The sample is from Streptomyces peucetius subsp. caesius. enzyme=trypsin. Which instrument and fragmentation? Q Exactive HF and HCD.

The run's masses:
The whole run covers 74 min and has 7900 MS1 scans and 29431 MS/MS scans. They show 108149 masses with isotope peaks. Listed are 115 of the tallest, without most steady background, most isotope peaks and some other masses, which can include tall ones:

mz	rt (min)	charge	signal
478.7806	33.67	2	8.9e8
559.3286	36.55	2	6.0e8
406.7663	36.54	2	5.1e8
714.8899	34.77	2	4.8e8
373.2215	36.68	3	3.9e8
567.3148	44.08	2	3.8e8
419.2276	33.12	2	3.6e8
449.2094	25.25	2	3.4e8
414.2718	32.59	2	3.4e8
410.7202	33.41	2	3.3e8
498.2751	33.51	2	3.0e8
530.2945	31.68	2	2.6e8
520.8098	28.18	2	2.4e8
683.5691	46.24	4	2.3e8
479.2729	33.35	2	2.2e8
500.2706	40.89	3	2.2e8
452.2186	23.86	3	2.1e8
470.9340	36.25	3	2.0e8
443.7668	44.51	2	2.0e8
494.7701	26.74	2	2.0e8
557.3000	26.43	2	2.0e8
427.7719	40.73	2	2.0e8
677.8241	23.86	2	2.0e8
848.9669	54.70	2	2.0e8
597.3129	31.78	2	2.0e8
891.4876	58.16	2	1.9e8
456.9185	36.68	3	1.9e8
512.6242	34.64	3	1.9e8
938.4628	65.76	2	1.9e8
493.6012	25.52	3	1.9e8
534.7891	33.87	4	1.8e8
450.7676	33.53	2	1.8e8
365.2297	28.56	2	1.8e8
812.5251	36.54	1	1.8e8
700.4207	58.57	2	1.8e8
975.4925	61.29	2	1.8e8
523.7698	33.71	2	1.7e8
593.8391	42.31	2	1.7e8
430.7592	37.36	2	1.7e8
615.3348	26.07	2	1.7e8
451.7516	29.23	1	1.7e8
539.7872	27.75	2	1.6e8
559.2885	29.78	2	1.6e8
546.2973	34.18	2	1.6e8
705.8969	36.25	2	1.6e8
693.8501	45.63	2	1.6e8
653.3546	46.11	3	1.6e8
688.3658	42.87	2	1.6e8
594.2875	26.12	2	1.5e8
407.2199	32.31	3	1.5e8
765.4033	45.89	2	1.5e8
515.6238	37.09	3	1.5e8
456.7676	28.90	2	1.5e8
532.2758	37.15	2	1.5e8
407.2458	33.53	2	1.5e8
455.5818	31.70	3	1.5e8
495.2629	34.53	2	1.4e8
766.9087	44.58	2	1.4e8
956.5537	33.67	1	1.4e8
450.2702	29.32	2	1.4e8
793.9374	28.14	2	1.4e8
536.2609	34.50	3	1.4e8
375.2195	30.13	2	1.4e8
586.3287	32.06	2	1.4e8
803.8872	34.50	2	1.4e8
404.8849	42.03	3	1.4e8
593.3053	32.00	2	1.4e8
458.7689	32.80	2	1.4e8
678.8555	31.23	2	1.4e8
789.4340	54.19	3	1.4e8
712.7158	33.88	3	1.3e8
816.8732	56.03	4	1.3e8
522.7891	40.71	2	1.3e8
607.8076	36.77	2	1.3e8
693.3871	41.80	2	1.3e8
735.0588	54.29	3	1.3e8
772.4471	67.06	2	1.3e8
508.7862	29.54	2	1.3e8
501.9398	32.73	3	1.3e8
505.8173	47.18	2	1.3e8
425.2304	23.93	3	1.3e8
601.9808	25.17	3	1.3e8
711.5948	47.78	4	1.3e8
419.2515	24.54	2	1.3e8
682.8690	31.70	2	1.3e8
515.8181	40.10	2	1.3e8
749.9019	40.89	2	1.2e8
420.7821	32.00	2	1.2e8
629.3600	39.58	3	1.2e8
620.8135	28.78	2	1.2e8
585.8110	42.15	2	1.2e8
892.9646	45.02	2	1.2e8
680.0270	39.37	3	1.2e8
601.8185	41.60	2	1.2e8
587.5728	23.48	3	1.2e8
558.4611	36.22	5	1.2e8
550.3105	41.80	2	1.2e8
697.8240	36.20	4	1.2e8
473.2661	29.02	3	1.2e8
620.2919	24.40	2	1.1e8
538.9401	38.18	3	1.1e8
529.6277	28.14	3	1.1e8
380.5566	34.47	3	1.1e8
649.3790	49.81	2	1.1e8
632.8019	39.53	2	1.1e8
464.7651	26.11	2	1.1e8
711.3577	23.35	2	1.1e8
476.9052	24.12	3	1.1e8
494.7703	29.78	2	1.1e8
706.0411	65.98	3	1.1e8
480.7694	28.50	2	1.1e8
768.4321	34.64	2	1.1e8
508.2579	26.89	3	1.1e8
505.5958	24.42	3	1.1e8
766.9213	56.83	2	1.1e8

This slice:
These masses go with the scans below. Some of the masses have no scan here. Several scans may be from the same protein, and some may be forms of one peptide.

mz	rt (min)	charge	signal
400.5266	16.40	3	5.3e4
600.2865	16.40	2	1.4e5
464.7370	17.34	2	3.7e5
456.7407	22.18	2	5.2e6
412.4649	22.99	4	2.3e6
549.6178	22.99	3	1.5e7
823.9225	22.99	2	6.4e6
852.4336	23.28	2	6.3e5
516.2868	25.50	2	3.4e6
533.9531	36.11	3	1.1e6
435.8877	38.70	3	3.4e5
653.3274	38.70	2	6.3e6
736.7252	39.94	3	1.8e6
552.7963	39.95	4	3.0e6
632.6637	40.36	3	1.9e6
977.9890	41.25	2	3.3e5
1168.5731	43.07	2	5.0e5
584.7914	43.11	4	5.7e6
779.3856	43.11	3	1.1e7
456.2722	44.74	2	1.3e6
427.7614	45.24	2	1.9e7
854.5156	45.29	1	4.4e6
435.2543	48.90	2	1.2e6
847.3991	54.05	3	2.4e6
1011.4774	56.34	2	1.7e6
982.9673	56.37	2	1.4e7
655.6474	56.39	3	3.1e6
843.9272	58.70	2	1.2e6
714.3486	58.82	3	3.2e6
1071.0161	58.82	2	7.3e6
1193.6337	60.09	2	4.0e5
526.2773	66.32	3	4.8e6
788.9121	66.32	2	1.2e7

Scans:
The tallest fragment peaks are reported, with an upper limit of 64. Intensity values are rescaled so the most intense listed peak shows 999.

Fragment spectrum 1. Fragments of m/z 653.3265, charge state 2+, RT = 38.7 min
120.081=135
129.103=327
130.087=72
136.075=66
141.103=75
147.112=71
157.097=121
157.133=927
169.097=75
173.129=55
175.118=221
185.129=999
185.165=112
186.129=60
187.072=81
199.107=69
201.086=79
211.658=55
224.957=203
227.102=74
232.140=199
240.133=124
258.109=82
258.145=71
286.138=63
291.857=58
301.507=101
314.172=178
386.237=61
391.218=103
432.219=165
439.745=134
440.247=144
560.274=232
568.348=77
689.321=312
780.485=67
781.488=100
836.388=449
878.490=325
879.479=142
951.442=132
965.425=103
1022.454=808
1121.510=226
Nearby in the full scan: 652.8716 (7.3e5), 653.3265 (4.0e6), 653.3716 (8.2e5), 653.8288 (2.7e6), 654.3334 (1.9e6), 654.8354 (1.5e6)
Peak annotations: y1 = 175.12; y2 = 232.14; y4 = 432.22; y5 = 560.27; y6 = 689.32; y7 = 836.39; y8 = 965.43; y9 = 1022.45; y10 = 1121.51; b2 = 185.13; a2 = 157.13; internal VG-28 = 129.10; internal VG = 157.10; internal GE = 187.07; internal AE = 201.09; internal EQ = 258.11; internal VGE = 286.14; imm. F = 120.08
Candidate sequences:
- ALVGEFEQAEGR (prob. 0.99)

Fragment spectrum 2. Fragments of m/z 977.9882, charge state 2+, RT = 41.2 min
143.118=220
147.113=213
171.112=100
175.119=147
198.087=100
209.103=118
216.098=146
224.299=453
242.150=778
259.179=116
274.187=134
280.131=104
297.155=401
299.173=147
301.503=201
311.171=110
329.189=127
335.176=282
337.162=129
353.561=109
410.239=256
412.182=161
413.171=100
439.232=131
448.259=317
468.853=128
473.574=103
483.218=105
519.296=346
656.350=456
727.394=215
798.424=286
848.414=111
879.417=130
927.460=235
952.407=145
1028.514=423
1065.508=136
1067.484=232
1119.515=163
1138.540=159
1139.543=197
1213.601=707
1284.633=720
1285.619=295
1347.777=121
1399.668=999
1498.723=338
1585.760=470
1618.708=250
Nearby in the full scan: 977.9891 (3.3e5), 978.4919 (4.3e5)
Peak annotations: y1 = 147.11; y3 = 335.18; y4 = 448.26; y5 = 519.30; y6 = 656.35; y7 = 727.39; y8 = 798.42; y12 = 1213.60; y13 = 1284.63; y14 = 1399.67; y15 = 1498.72; y16 = 1585.76; b3 = 242.15; b10 = 927.46; b11 = 1028.51; y17-18^2 = 848.41; b5-18 = 439.23; b12-18 = 1139.54; internal GI-28 = 143.12; internal GI = 171.11; internal QS-18 = 198.09; internal AH = 209.10; internal QS = 216.10; internal GIQ = 299.17
Candidate sequences:
- AGIQSVDAGQTEAAHALGMK (prob. 0.99)

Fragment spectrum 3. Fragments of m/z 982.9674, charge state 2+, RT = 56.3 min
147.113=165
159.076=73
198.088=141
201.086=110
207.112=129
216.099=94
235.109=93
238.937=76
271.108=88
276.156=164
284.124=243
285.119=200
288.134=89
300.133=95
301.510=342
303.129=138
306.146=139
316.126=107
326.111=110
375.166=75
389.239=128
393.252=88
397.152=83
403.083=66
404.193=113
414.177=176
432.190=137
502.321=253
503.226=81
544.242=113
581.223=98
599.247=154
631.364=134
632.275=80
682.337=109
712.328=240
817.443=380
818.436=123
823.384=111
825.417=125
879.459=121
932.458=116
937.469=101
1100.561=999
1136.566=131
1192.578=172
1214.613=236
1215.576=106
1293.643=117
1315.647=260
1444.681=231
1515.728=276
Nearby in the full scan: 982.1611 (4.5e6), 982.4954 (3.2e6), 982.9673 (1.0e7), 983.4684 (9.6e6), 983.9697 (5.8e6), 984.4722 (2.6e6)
Peak annotations: y1 = 147.11; y2 = 276.16; y3 = 389.24; y4 = 502.32; y5 = 631.36; y6 = 817.44; y7 = 932.46; y9 = 1100.56; y10 = 1214.61; y11 = 1315.65; y12 = 1444.68; y13 = 1515.73; b3 = 216.10; b4 = 303.13; y14-17^2 = 823.38; b3-18 = 198.09; b4-18 = 285.12; b5-18 = 432.19; b6-18 = 503.23; b7-18 = 632.28; internal SA = 159.08; internal AE = 201.09; internal SF-28 = 207.11; internal SF = 235.11; internal PAD = 284.12; internal WE-28 = 288.13; internal ASF = 306.15; internal WE = 316.13; internal DWEL = 544.24; internal PADWE = 599.25; internal PADWEL = 712.33
Candidate sequences:
- GSASFAETNPADWELLEK (prob. 0.99)

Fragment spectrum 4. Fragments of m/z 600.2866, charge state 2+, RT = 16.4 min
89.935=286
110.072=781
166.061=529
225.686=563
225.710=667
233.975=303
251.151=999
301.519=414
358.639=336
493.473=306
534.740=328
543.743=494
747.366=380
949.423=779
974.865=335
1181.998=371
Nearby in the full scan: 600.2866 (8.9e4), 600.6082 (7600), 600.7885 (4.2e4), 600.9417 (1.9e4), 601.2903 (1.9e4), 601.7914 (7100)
Peak annotations: y7 = 747.37; y9 = 949.42; y10^2 = 543.74; b2 = 251.15; y10-18^2 = 534.74; imm. H = 110.07
Candidate sequences:
- LHSDAATEAER (prob. 0.90)

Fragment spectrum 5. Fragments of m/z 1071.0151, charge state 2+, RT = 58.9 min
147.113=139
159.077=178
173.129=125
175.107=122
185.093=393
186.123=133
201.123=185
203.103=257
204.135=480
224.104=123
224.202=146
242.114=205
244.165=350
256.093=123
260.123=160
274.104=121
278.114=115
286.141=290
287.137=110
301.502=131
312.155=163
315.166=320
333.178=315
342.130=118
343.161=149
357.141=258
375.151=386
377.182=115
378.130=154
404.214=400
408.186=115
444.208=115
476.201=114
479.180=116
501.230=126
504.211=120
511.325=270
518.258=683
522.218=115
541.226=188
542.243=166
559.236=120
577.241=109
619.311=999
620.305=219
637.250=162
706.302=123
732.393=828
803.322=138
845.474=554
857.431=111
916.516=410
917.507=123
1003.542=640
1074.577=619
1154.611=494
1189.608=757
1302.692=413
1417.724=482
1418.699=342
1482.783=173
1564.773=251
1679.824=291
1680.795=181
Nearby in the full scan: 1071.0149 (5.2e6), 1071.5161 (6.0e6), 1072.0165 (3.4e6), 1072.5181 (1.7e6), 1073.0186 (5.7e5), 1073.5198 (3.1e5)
Peak annotations: y1 = 147.11; y2 = 204.14; y3 = 333.18; y4 = 404.21; y5 = 518.26; y6 = 619.31; y7 = 732.39; y8 = 845.47; y9 = 916.52; y10 = 1003.54; y11 = 1074.58; y12 = 1189.61; y13 = 1302.69; y14 = 1417.72; y16 = 1679.82; b2 = 203.10; y2-18 = 186.12; y3-18 = 315.17; y5-17 = 501.23; b2-18 = 185.09; b3-18 = 286.14; b4-18 = 343.16; b5-18 = 444.21; b6-18 = 559.24; b7-18 = 706.30; a2 = 175.11; internal TG = 159.08; internal TTG-18 = 242.11; internal GTD-18 = 256.09; internal TTG = 260.12; internal GTD = 274.10; internal TNA = 287.14; internal TGTD = 375.15; internal DFD = 378.13; internal TDFD = 479.18
Candidate sequences:
- TTTGTDFDLDASALLTNAEGK (prob. 0.99)

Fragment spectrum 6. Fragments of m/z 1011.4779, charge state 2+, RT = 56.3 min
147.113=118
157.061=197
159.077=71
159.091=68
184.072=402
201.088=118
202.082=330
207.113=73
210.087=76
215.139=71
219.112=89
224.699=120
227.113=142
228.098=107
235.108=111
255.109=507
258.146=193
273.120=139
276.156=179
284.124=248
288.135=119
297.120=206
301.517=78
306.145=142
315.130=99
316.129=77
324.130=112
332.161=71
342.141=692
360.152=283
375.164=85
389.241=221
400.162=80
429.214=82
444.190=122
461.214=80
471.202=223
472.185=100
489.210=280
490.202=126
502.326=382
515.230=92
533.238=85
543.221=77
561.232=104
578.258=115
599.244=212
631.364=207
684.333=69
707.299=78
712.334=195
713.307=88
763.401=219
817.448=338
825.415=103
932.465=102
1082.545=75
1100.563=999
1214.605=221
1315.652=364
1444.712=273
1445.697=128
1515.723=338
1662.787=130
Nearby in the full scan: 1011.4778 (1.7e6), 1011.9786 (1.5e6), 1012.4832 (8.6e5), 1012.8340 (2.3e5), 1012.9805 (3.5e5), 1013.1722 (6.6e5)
Against scan 3, the neutral mass is about 57.02 Da heavier. Recurring here: scan 3's y5, y6, y7, y9, y10, y11, y12 and y13. Moved by the same mass: scan 3's b3 to 273.12, b4 to 360.15.
Peak annotations: y1 = 147.11; y2 = 276.16; y3 = 389.24; y4 = 502.33; y5 = 631.36; y6 = 817.45; y7 = 932.47; y9 = 1100.56; y10 = 1214.61; y11 = 1315.65; y12 = 1444.71; y13 = 1515.72; y14 = 1662.79; b2 = 202.08; b3 = 273.12; b4 = 360.15; b6 = 578.26; b7 = 707.30; y2-18 = 258.15; y9-18 = 1082.55; b2-18 = 184.07; b3-18 = 255.11; b4-18 = 342.14; b5-18 = 489.21; internal SA = 159.08; internal AE = 201.09; internal SF-28 = 207.11; internal FA = 219.11; internal SF = 235.11; internal PAD = 284.12; internal WE-28 = 288.14; internal ASF = 306.15; internal WE = 316.13; internal WEL = 429.21; internal PADWE = 599.24; internal PADWEL = 712.33; imm. W = 159.09
Candidate sequences:
- (+57.02)-GSASFAETNPADWELLEK (prob. 0.70)

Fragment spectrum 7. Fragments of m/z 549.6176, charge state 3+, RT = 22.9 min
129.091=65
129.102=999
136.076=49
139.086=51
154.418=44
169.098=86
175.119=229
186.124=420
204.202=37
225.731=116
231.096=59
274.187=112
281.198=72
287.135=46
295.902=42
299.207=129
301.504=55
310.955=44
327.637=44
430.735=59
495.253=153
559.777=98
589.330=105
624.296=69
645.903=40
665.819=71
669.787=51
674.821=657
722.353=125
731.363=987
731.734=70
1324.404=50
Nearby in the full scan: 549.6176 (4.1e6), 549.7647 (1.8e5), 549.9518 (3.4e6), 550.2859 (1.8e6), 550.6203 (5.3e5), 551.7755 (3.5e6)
Peak annotations: y1 = 175.12; y5 = 589.33; y7^2 = 430.74; y8^2 = 495.25; y9^2 = 559.78; y10^2 = 624.30; y11^2 = 674.82; y12^2 = 731.36; b2 = 186.12; b3 = 299.21; y2-17 = 287.14; y11-18^2 = 665.82; y12-18^2 = 722.35; b2-17 = 169.10; b3-18 = 281.20; internal TE = 231.10
Candidate sequences:
- GKITEEERDATLER (prob. 0.99)

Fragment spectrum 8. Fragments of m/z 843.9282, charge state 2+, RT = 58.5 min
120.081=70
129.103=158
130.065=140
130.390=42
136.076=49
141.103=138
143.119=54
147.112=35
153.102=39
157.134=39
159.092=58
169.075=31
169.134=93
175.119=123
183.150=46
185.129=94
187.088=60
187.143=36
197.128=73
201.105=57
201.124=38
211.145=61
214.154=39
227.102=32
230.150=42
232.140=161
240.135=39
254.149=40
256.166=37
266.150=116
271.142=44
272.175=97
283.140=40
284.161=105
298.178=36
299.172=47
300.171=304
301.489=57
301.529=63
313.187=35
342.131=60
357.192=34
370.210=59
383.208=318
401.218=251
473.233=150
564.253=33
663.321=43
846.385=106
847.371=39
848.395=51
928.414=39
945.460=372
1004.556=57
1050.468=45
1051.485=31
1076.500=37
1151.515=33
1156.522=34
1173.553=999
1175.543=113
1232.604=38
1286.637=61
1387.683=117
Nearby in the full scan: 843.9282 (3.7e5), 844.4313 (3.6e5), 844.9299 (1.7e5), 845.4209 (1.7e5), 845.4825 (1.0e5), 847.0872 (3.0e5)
Peak annotations: y1 = 175.12; y5 = 564.25; y6 = 663.32; y9 = 945.46; y9^2 = 473.23; y10 = 1076.50; y11 = 1173.55; y12 = 1286.64; y13 = 1387.68; b2 = 300.17; b3 = 401.22; y11-17 = 1156.52; b3-18 = 383.21; a2 = 272.18; internal LP-28 = 183.15; internal LP = 211.15; internal PGQ = 283.14; imm. W = 159.09
Candidate sequences:
- LWTLPMPGQVC(+57.02)AASR (prob. 0.99)

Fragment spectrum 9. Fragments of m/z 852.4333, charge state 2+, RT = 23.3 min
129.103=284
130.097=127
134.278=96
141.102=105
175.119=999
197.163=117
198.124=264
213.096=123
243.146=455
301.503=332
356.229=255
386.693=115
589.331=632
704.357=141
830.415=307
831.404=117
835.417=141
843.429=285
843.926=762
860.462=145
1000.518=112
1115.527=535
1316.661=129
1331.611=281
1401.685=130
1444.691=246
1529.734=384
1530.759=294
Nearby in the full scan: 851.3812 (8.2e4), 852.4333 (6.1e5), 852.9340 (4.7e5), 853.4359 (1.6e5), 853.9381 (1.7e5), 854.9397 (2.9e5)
Peak annotations: y1 = 175.12; y5 = 589.33; y6 = 704.36; y7 = 860.46; b2 = 243.15; b3 = 356.23; b9 = 1115.53; b13 = 1529.73; y11-17 = 1331.61; y12-17 = 1444.69; precursor-18^2 = 843.43; precursor-17^2 = 843.93
Candidate sequences:
- (+57.02)-GKITEEERDATLER (prob. 0.30)
- GK(+57.02)ITEEERDATLER (prob. 0.05)
The doubt is over which residue is modified.

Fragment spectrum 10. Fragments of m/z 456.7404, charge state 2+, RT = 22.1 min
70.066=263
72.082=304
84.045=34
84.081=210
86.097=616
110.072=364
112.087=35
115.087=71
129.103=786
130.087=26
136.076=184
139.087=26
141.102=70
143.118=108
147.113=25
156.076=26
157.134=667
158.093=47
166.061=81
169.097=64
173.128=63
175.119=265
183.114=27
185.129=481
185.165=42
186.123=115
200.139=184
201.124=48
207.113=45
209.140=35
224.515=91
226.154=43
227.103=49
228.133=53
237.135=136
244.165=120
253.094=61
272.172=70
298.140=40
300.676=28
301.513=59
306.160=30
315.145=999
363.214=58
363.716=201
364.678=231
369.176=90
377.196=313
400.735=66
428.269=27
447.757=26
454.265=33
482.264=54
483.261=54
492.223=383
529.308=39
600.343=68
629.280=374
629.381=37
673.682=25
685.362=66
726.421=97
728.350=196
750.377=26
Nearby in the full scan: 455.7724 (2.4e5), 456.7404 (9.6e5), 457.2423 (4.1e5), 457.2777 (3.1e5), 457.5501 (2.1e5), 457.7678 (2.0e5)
Peak annotations: y1 = 175.12; y2 = 306.16; y3 = 377.20; y4 = 492.22; y5 = 629.28; y5^2 = 315.15; y6 = 728.35; y6^2 = 364.68; b2 = 185.13; y1-17 = 158.09; a2 = 157.13; internal VH-28 = 209.14; internal VH = 237.14; internal HD = 253.09; imm. V = 72.08; imm. L/I = 86.10; imm. H = 110.07; imm. R-17 = 112.09
Candidate sequences:
- ALVHDAMR (prob. 0.99)

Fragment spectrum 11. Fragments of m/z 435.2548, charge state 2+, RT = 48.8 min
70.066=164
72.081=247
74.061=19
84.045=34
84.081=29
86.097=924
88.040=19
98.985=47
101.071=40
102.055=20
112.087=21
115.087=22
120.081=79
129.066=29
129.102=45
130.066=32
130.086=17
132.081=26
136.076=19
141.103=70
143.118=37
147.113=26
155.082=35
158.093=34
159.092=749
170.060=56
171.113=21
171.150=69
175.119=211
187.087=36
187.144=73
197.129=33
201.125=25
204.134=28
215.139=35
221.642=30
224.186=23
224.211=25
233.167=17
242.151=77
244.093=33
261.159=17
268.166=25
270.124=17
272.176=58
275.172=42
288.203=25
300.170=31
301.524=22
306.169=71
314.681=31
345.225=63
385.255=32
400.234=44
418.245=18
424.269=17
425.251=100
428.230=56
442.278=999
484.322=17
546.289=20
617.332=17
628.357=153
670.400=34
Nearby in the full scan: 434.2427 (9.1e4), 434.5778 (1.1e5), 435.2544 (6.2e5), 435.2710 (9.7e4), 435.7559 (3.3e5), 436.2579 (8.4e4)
Peak annotations: y1 = 175.12; y2 = 288.20; y3 = 345.23; y4 = 442.28; y4^2 = 221.64; y5 = 628.36; y5^2 = 314.68; b2 = 129.07; b3 = 242.15; b4 = 428.23; y1-17 = 158.09; y4-18 = 424.27; y4-17 = 425.25; y5-17^2 = 306.17; a2 = 101.07; a4 = 400.23; internal GL-28 = 143.12; internal PG = 155.08; internal GL = 171.11; internal PGL = 268.17; internal LW-28 = 272.18; internal LW = 300.17; imm. P = 70.07; imm. L/I = 86.10; imm. R-17 = 112.09; imm. W = 159.09
Candidate sequences:
- AGLWPGLR (prob. 0.99)

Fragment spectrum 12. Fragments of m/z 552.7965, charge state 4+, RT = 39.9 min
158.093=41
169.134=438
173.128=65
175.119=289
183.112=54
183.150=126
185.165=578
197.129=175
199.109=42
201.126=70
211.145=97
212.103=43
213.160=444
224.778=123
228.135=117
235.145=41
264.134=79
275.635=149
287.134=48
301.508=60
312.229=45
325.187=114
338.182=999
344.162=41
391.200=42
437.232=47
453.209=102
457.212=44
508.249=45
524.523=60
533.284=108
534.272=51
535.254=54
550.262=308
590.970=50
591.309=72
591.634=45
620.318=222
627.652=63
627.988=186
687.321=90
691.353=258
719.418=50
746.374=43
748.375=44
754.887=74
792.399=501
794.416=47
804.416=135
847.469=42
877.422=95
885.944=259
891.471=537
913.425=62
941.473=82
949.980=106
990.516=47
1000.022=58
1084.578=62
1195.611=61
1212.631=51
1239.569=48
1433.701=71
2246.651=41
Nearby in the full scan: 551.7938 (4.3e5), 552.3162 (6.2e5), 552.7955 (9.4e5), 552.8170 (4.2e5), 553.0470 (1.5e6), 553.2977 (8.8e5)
Peak annotations: y1 = 175.12; y2 = 338.18; y3 = 453.21; y4 = 550.26; y4^2 = 275.64; y5 = 687.32; y5^2 = 344.16; y7 = 913.43; y7^2 = 457.21; y10 = 1239.57; y12^2 = 754.89; y13^2 = 804.42; y14^2 = 885.94; y14^3 = 590.97; y15^2 = 949.98; y17^4 = 524.52; b2 = 211.15; y1-17 = 158.09; y12-17^2 = 746.37; y15-17^2 = 941.47; y16-18^2 = 990.52; a2 = 183.15; internal PVQ = 325.19; internal VQY = 391.20; y14^3 M+1 = 591.31
Candidate sequences:
- LPVQYVIRPQTPEHPDYR (prob. 0.99)

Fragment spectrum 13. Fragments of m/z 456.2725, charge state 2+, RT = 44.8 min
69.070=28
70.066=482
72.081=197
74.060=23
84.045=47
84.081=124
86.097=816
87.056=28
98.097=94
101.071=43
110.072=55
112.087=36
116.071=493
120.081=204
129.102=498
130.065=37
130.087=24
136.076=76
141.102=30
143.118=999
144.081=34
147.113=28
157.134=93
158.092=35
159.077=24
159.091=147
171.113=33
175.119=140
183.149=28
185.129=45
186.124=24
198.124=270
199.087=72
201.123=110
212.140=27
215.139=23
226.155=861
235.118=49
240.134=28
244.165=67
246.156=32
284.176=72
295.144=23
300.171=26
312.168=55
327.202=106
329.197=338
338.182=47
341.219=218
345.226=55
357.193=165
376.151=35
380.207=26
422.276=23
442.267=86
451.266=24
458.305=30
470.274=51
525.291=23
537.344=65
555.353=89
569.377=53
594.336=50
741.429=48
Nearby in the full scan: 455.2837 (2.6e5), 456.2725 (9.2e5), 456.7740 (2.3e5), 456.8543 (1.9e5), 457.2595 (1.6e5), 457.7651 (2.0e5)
Peak annotations: y1 = 116.07; y2 = 244.17; y3 = 341.22; y4 = 442.27; y5 = 555.35; y6 = 741.43; b1 = 171.11; b2 = 357.19; b3 = 470.27; y2-18 = 226.16; y5-18 = 537.34; a1 = 143.12; a2 = 329.20; internal LT = 215.14; internal WL = 300.17; internal TPK = 327.20; imm. P = 70.07; imm. T = 74.06; imm. K-17 = 84.08; imm. L/I = 86.10; imm. W = 159.09
Candidate sequences:
- (+57.02)-LWLTPKP (prob. 0.90)

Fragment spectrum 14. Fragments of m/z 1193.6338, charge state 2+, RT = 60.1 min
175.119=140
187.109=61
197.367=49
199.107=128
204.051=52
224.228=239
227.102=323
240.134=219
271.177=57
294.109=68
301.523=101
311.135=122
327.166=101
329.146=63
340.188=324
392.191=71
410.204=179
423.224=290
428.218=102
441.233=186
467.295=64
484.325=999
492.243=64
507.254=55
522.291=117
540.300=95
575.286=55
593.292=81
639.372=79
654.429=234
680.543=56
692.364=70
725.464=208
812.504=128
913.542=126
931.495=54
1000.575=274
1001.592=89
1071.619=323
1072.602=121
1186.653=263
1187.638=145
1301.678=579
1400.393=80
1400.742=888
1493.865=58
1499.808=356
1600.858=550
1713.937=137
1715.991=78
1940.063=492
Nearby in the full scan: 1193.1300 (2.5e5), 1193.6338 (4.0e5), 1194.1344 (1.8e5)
Peak annotations: y1 = 175.12; y4 = 484.33; y6 = 654.43; y7 = 725.46; y8 = 812.50; y9 = 913.54; y10 = 1000.58; y11 = 1071.62; y12 = 1186.65; y13 = 1301.68; y14 = 1400.74; y15 = 1499.81; y16 = 1600.86; y17 = 1713.94; y2-17 = 271.18; y4-17 = 467.30; y14-17^2 = 692.36; b3-18 = 240.13; b4-18 = 327.17; b5-18 = 428.22; internal SV = 187.11; internal TP = 199.11; internal PE = 227.10; internal PEL = 340.19; internal TPEL = 441.23; internal PELTV = 540.30; internal PELTVV = 639.37
Candidate sequences:
- ASVSTPELTVVDDASTSAGIPVLR selected as M+1 (prob. 0.99)

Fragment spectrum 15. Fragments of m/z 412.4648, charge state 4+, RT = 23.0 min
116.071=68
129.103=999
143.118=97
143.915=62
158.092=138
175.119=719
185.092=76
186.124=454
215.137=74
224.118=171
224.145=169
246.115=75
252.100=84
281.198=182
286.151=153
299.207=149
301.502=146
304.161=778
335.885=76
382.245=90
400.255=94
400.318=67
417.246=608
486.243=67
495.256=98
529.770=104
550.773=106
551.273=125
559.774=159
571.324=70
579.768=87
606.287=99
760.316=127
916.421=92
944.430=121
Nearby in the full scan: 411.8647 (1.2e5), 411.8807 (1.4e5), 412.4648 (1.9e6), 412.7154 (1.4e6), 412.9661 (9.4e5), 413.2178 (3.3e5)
The same neutral mass as scan 7, in a different charge state and at about the same time. The peaks in common include scan 7's b2, b3, y1, y8^2 and y9^2.
Peak annotations: y1 = 175.12; y2 = 304.16; y3 = 417.25; y8^2 = 495.26; y9^2 = 559.77; b2 = 186.12; b3 = 299.21; b4 = 400.26; y1-17 = 158.09; y2-18 = 286.15; y5-18 = 571.32; y8-18^2 = 486.24; y9-18^2 = 550.77; b3-18 = 281.20; b4-18 = 382.25; internal IT = 215.14; y9-18^2 M+1 = 551.27
Candidate sequences:
- GKITEEERDATLER (prob. 0.99)

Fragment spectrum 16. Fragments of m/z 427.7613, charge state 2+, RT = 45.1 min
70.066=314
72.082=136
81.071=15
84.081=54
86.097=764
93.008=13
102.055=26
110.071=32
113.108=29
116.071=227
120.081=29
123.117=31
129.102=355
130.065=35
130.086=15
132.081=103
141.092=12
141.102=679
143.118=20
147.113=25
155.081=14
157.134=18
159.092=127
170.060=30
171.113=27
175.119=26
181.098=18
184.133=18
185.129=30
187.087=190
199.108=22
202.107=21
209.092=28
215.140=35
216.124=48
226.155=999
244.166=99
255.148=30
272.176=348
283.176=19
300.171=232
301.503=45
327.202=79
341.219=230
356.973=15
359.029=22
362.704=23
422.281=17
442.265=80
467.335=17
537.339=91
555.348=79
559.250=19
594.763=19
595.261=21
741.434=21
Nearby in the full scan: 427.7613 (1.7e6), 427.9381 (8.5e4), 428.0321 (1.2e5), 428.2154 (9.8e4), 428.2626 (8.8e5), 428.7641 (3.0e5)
Against scan 13, the neutral mass is about 57.02 Da lighter. The peaks in common include that scan's y1, y2, y3, y4, y5 and y6. Moved by the same mass: scan 13's b2 to 300.17.
Peak annotations: y1 = 116.07; y2 = 244.17; y3 = 341.22; y4 = 442.27; y5 = 555.35; y6 = 741.43; b2 = 300.17; y2-18 = 226.16; y5-18 = 537.34; y6-17^2 = 362.70; a2 = 272.18; internal TP-28 = 171.11; internal TP-18 = 181.10; internal TP = 199.11; internal LT = 215.14; internal TPK = 327.20; imm. P = 70.07; imm. K-17 = 84.08; imm. L/I = 86.10; imm. W = 159.09
Candidate sequences:
- LWLTPKP (prob. 0.99)

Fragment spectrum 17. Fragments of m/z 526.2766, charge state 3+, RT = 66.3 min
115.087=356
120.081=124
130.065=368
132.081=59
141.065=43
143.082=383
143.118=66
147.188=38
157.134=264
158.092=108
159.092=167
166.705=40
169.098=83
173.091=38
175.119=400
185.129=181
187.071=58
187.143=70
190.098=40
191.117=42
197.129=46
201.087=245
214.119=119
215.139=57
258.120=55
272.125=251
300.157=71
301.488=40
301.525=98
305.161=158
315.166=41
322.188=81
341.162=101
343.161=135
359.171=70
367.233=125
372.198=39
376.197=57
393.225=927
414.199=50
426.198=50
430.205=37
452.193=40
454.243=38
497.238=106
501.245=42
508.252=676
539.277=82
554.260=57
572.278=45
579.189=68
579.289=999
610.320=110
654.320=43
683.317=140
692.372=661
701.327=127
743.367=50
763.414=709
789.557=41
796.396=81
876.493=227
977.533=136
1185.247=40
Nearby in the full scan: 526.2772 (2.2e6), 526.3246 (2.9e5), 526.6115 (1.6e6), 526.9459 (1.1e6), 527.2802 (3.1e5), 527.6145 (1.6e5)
Peak annotations: y1 = 175.12; y2 = 322.19; y3 = 393.23; y4 = 508.25; y5 = 579.29; y6 = 692.37; y7 = 763.41; y8 = 876.49; b2 = 143.08; b3 = 214.12; b4 = 343.16; b5 = 414.20; b7 = 701.33; y1-17 = 158.09; y2-17 = 305.16; y3-17 = 376.20; b7-18 = 683.32; b8-18 = 796.40; a2 = 115.09; a4 = 315.17; internal LA-28 = 157.13; internal AE-28 = 173.09; internal LA = 185.13; internal AD = 187.07; internal TL-28 = 187.14; internal TL-18 = 197.13; internal AE = 201.09; internal TL = 215.14; internal AAE = 272.13; internal LAD = 300.16; internal AWT-18 = 341.16; internal AWT = 359.17; imm. F = 120.08; imm. W = 159.09
Candidate sequences:
- AAAEAWTLALADAFR (prob. 0.99)

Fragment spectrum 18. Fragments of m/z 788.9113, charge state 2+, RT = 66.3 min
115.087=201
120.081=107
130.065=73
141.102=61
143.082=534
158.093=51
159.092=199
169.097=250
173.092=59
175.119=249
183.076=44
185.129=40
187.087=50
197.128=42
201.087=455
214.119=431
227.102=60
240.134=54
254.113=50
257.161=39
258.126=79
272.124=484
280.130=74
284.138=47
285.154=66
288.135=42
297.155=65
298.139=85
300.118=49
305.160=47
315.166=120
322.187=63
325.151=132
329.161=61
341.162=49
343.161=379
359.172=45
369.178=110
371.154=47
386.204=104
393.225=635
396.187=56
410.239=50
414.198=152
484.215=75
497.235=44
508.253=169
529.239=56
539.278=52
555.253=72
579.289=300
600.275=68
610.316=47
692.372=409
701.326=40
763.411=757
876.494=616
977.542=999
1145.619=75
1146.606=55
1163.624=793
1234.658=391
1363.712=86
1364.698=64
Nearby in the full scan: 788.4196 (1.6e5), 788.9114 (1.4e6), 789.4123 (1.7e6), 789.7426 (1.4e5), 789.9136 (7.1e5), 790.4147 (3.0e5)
Same neutral mass as scan 17, in a different charge state and at about the same time. Recurring here: scan 17's y1, y2, y3, y4, y5, y6, y7 and y8.
Peak annotations: y1 = 175.12; y2 = 322.19; y3 = 393.23; y4 = 508.25; y5 = 579.29; y6 = 692.37; y7 = 763.41; y8 = 876.49; y9 = 977.54; y10 = 1163.62; y11 = 1234.66; y12 = 1363.71; b2 = 143.08; b3 = 214.12; b4 = 343.16; b5 = 414.20; b6 = 600.28; b7 = 701.33; y1-17 = 158.09; y2-17 = 305.16; y10-18 = 1145.62; y10-17 = 1146.61; b4-18 = 325.15; b5-18 = 396.19; a2 = 115.09; a4 = 315.17; a5 = 386.20; internal AE-28 = 173.09; internal AE-18 = 183.08; internal LA = 185.13; internal AE = 201.09; internal AAE-18 = 254.11; internal AW = 258.13; internal AAE = 272.12; internal WT = 288.14; internal AWT-18 = 341.16; internal AWT = 359.17; imm. F = 120.08; imm. W = 159.09
Candidate sequences:
- AAAEAWTLALADAFR (prob. 0.99)

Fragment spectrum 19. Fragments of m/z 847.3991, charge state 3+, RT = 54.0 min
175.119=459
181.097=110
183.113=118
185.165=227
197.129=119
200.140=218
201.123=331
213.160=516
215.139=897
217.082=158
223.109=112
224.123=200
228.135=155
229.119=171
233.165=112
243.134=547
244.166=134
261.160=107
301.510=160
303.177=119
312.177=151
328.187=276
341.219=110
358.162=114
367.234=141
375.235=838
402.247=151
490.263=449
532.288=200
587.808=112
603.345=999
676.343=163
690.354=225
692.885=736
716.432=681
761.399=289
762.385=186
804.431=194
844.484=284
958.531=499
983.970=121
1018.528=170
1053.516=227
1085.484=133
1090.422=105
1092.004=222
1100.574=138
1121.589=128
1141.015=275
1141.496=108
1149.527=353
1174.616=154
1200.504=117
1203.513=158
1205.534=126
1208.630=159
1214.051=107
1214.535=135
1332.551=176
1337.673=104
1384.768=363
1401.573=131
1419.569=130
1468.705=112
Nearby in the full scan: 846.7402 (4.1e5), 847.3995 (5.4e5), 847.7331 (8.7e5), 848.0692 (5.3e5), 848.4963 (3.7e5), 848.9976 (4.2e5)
Peak annotations: y1 = 175.12; y3 = 375.24; y4 = 490.26; y5 = 603.35; y6 = 716.43; y7 = 844.48; y8 = 958.53; y9 = 1121.59; y10 = 1208.63; y11 = 1337.67; y17^2 = 983.97; y19^2 = 1092.00; y20^2 = 1149.53; y21^2 = 1214.05; b2 = 243.13; b3 = 358.16; b11 = 1203.51; b12 = 1332.55; b13 = 1419.57; y20-17^2 = 1141.02; y21-17^2 = 1205.53; b13-18 = 1401.57; a2 = 215.14; internal SL-18 = 183.11; internal SL = 201.12; internal DT = 217.08; internal LD = 229.12
Candidate sequences:
- IEDTDAARDSEESYNQLLDSLR (prob. 0.99)

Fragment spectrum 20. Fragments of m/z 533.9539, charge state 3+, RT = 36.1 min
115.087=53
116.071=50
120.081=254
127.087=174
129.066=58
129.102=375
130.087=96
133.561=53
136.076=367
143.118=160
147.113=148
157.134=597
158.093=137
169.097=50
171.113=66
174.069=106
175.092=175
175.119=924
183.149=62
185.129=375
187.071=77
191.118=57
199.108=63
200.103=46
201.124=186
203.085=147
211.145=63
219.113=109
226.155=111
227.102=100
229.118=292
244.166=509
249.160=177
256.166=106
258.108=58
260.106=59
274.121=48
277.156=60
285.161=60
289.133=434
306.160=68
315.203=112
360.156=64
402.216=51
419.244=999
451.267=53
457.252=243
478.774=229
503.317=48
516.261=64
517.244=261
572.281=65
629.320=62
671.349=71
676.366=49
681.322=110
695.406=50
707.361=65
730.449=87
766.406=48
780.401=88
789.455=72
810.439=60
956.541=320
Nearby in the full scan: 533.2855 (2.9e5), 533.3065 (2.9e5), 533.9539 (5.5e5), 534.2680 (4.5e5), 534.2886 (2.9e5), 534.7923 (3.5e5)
Peak annotations: y1 = 147.11; y4 = 503.32; y6 = 730.45; y8 = 956.54; y8^2 = 478.77; b2 = 185.13; b3 = 256.17; y1-18 = 129.10; y1-17 = 130.09; a2 = 157.13
Candidate sequences:
- ALAMAGEPEVQKLDK (prob. 0.90)

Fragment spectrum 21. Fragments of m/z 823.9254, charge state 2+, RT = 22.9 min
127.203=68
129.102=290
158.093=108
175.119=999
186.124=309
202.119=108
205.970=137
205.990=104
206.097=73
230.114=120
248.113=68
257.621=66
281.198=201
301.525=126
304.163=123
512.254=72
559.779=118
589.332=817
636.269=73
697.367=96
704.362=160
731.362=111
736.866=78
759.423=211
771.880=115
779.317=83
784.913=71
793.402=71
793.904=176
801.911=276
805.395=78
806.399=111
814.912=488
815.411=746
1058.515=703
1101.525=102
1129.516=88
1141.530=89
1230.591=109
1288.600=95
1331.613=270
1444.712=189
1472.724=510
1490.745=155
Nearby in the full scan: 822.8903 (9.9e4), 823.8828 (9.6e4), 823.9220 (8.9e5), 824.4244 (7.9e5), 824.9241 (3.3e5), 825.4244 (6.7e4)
The same neutral mass as scan 7, at another charge and at about the same time. Shared peaks include that scan's b2, y1, y5, y9^2 and y12^2.
Peak annotations: y1 = 175.12; y2 = 304.16; y5 = 589.33; y6 = 704.36; y9^2 = 559.78; y12^2 = 731.36; b2 = 186.12; b9 = 1058.52; b11 = 1230.59; b13 = 1472.72; b13^2 = 736.87; y1-17 = 158.09; y9-17 = 1101.53; y11-17 = 1331.61; y12-17 = 1444.71; b3-18 = 281.20; precursor-18^2 = 814.91; precursor-17^2 = 815.41
Candidate sequences:
- GKITEEERDATLER (prob. 0.99)

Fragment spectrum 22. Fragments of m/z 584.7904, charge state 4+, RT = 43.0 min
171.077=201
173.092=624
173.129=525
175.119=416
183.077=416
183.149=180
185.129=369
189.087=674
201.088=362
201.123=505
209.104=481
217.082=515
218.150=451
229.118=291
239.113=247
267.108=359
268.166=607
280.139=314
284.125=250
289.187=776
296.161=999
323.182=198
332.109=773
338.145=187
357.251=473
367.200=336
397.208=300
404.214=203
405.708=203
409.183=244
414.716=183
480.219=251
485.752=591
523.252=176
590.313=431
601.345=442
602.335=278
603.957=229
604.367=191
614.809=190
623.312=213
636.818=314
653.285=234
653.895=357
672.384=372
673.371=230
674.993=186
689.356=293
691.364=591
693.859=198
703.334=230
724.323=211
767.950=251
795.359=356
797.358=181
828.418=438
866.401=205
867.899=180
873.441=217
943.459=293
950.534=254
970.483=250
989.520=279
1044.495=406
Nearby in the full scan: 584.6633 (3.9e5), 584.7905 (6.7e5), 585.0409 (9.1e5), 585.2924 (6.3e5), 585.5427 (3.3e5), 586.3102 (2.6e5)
Peak annotations: y2 = 218.15; y3 = 289.19; y4 = 404.21; y6 = 590.31; y7 = 691.36; y8 = 828.42; y8^2 = 414.72; y9 = 943.46; y10 = 1044.50; y12^2 = 614.81; y17^3 = 603.96; y20^3 = 674.99; b2 = 201.09; y2-17 = 201.12; y8-18^2 = 405.71; b2-18 = 183.08; b3-18 = 296.16; b4-18 = 367.20; a2 = 173.09; internal AAH = 280.14; internal AHE = 338.15; internal AAHE = 409.18
Candidate sequences:
- EALAAAHESLDALTDHTSVDAAK (prob. 0.99)

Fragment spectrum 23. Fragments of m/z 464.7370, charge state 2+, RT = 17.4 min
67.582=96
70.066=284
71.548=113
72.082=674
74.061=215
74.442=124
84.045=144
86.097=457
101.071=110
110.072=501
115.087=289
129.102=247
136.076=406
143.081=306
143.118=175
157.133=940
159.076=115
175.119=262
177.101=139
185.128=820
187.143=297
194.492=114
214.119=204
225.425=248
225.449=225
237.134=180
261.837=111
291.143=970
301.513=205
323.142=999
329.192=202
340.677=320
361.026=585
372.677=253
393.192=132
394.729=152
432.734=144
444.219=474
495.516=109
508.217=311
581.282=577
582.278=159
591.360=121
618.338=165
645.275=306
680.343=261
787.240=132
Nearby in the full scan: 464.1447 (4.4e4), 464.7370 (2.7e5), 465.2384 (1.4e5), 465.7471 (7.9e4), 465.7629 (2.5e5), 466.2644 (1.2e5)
Relative to scan 10, this peptide measures about 15.99 Da heavier. The peaks in common include scan 10's b2 and y1. Shifted by that mass, divided by the ion's charge: scan 10's y3 to 393.19, y4 to 508.22, y5 to 645.28, y5^2 to 323.14, y6^2 to 372.68.
Peak annotations: y1 = 175.12; y3 = 393.19; y4 = 508.22; y5 = 645.28; y5^2 = 323.14; y6^2 = 372.68; b2 = 185.13; y3-64 = 329.19; y4-64 = 444.22; y5-64 = 581.28; y5-64^2 = 291.14; y6-64 = 680.34; y6-64^2 = 340.68; a2 = 157.13; precursor-64^2 = 432.73; imm. V = 72.08; imm. L/I = 86.10; imm. H = 110.07
Candidate sequences:
- ALVHDAM(+15.99)R (prob. 0.98)

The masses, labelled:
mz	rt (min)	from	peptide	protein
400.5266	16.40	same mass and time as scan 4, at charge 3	LHSDAATEAER	-
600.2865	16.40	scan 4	LHSDAATEAER	-
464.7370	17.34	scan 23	ALVHDAM(+15.99)R	SDR family NAD(P)-dependent oxidoreductase (A0ABY6I1P9)
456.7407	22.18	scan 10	ALVHDAMR	SDR family NAD(P)-dependent oxidoreductase (A0ABY6I1P9)
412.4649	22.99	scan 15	GKITEEERDATLER	-
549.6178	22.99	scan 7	GKITEEERDATLER	-
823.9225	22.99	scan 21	GKITEEERDATLER	-
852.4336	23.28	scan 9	(+57.02)-GKITEEERDATLER (only a guess)	-
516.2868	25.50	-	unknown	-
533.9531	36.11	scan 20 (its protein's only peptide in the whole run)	ALAMAGEPEVQKLDK	Tetratricopeptide repeat protein (A0ABY6I315) (rests on one peptide)
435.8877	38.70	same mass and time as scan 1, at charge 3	ALVGEFEQAEGR	-
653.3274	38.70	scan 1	ALVGEFEQAEGR	-
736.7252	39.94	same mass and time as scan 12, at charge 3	LPVQYVIRPQTPEHPDYR	-
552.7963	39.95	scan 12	LPVQYVIRPQTPEHPDYR	-
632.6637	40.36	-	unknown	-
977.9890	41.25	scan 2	AGIQSVDAGQTEAAHALGMK	-
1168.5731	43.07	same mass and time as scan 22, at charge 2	EALAAAHESLDALTDHTSVDAAK	-
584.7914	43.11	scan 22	EALAAAHESLDALTDHTSVDAAK	-
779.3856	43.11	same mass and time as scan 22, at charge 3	EALAAAHESLDALTDHTSVDAAK	-
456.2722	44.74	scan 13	(+57.02)-LWLTPKP	SDR family NAD(P)-dependent oxidoreductase (A0ABY6I1P9)
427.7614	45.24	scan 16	LWLTPKP	SDR family NAD(P)-dependent oxidoreductase (A0ABY6I1P9)
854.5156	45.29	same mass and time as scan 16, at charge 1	LWLTPKP	SDR family NAD(P)-dependent oxidoreductase (A0ABY6I1P9)
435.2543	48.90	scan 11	AGLWPGLR	-
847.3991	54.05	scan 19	IEDTDAARDSEESYNQLLDSLR	-
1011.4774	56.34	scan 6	(+57.02)-GSASFAETNPADWELLEK (uncertain)	SDR family NAD(P)-dependent oxidoreductase (A0ABY6I1P9), if the peptide is right
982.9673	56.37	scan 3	GSASFAETNPADWELLEK	SDR family NAD(P)-dependent oxidoreductase (A0ABY6I1P9)
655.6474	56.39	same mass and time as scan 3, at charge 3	GSASFAETNPADWELLEK	SDR family NAD(P)-dependent oxidoreductase (A0ABY6I1P9)
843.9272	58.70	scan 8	LWTLPMPGQVC(+57.02)AASR	-
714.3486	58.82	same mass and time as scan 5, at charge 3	TTTGTDFDLDASALLTNAEGK	-
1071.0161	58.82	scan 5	TTTGTDFDLDASALLTNAEGK	-
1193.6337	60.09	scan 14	ASVSTPELTVVDDASTSAGIPVLR selected as M+1	-
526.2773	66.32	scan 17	AAAEAWTLALADAFR	SDR family NAD(P)-dependent oxidoreductase (A0ABY6I1P9)
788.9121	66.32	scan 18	AAAEAWTLALADAFR	SDR family NAD(P)-dependent oxidoreductase (A0ABY6I1P9)

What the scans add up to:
- Scans 3, 10, 13, 16, 17, 18 and 23: 4 peptides of SDR family NAD(P)-dependent oxidoreductase (OGH68_04265, A0ABY6I1P9). These scans cover residues 103-120, 168-182, 201-208 and 245-251 of its 251 residues. Scan 6 may belong here too.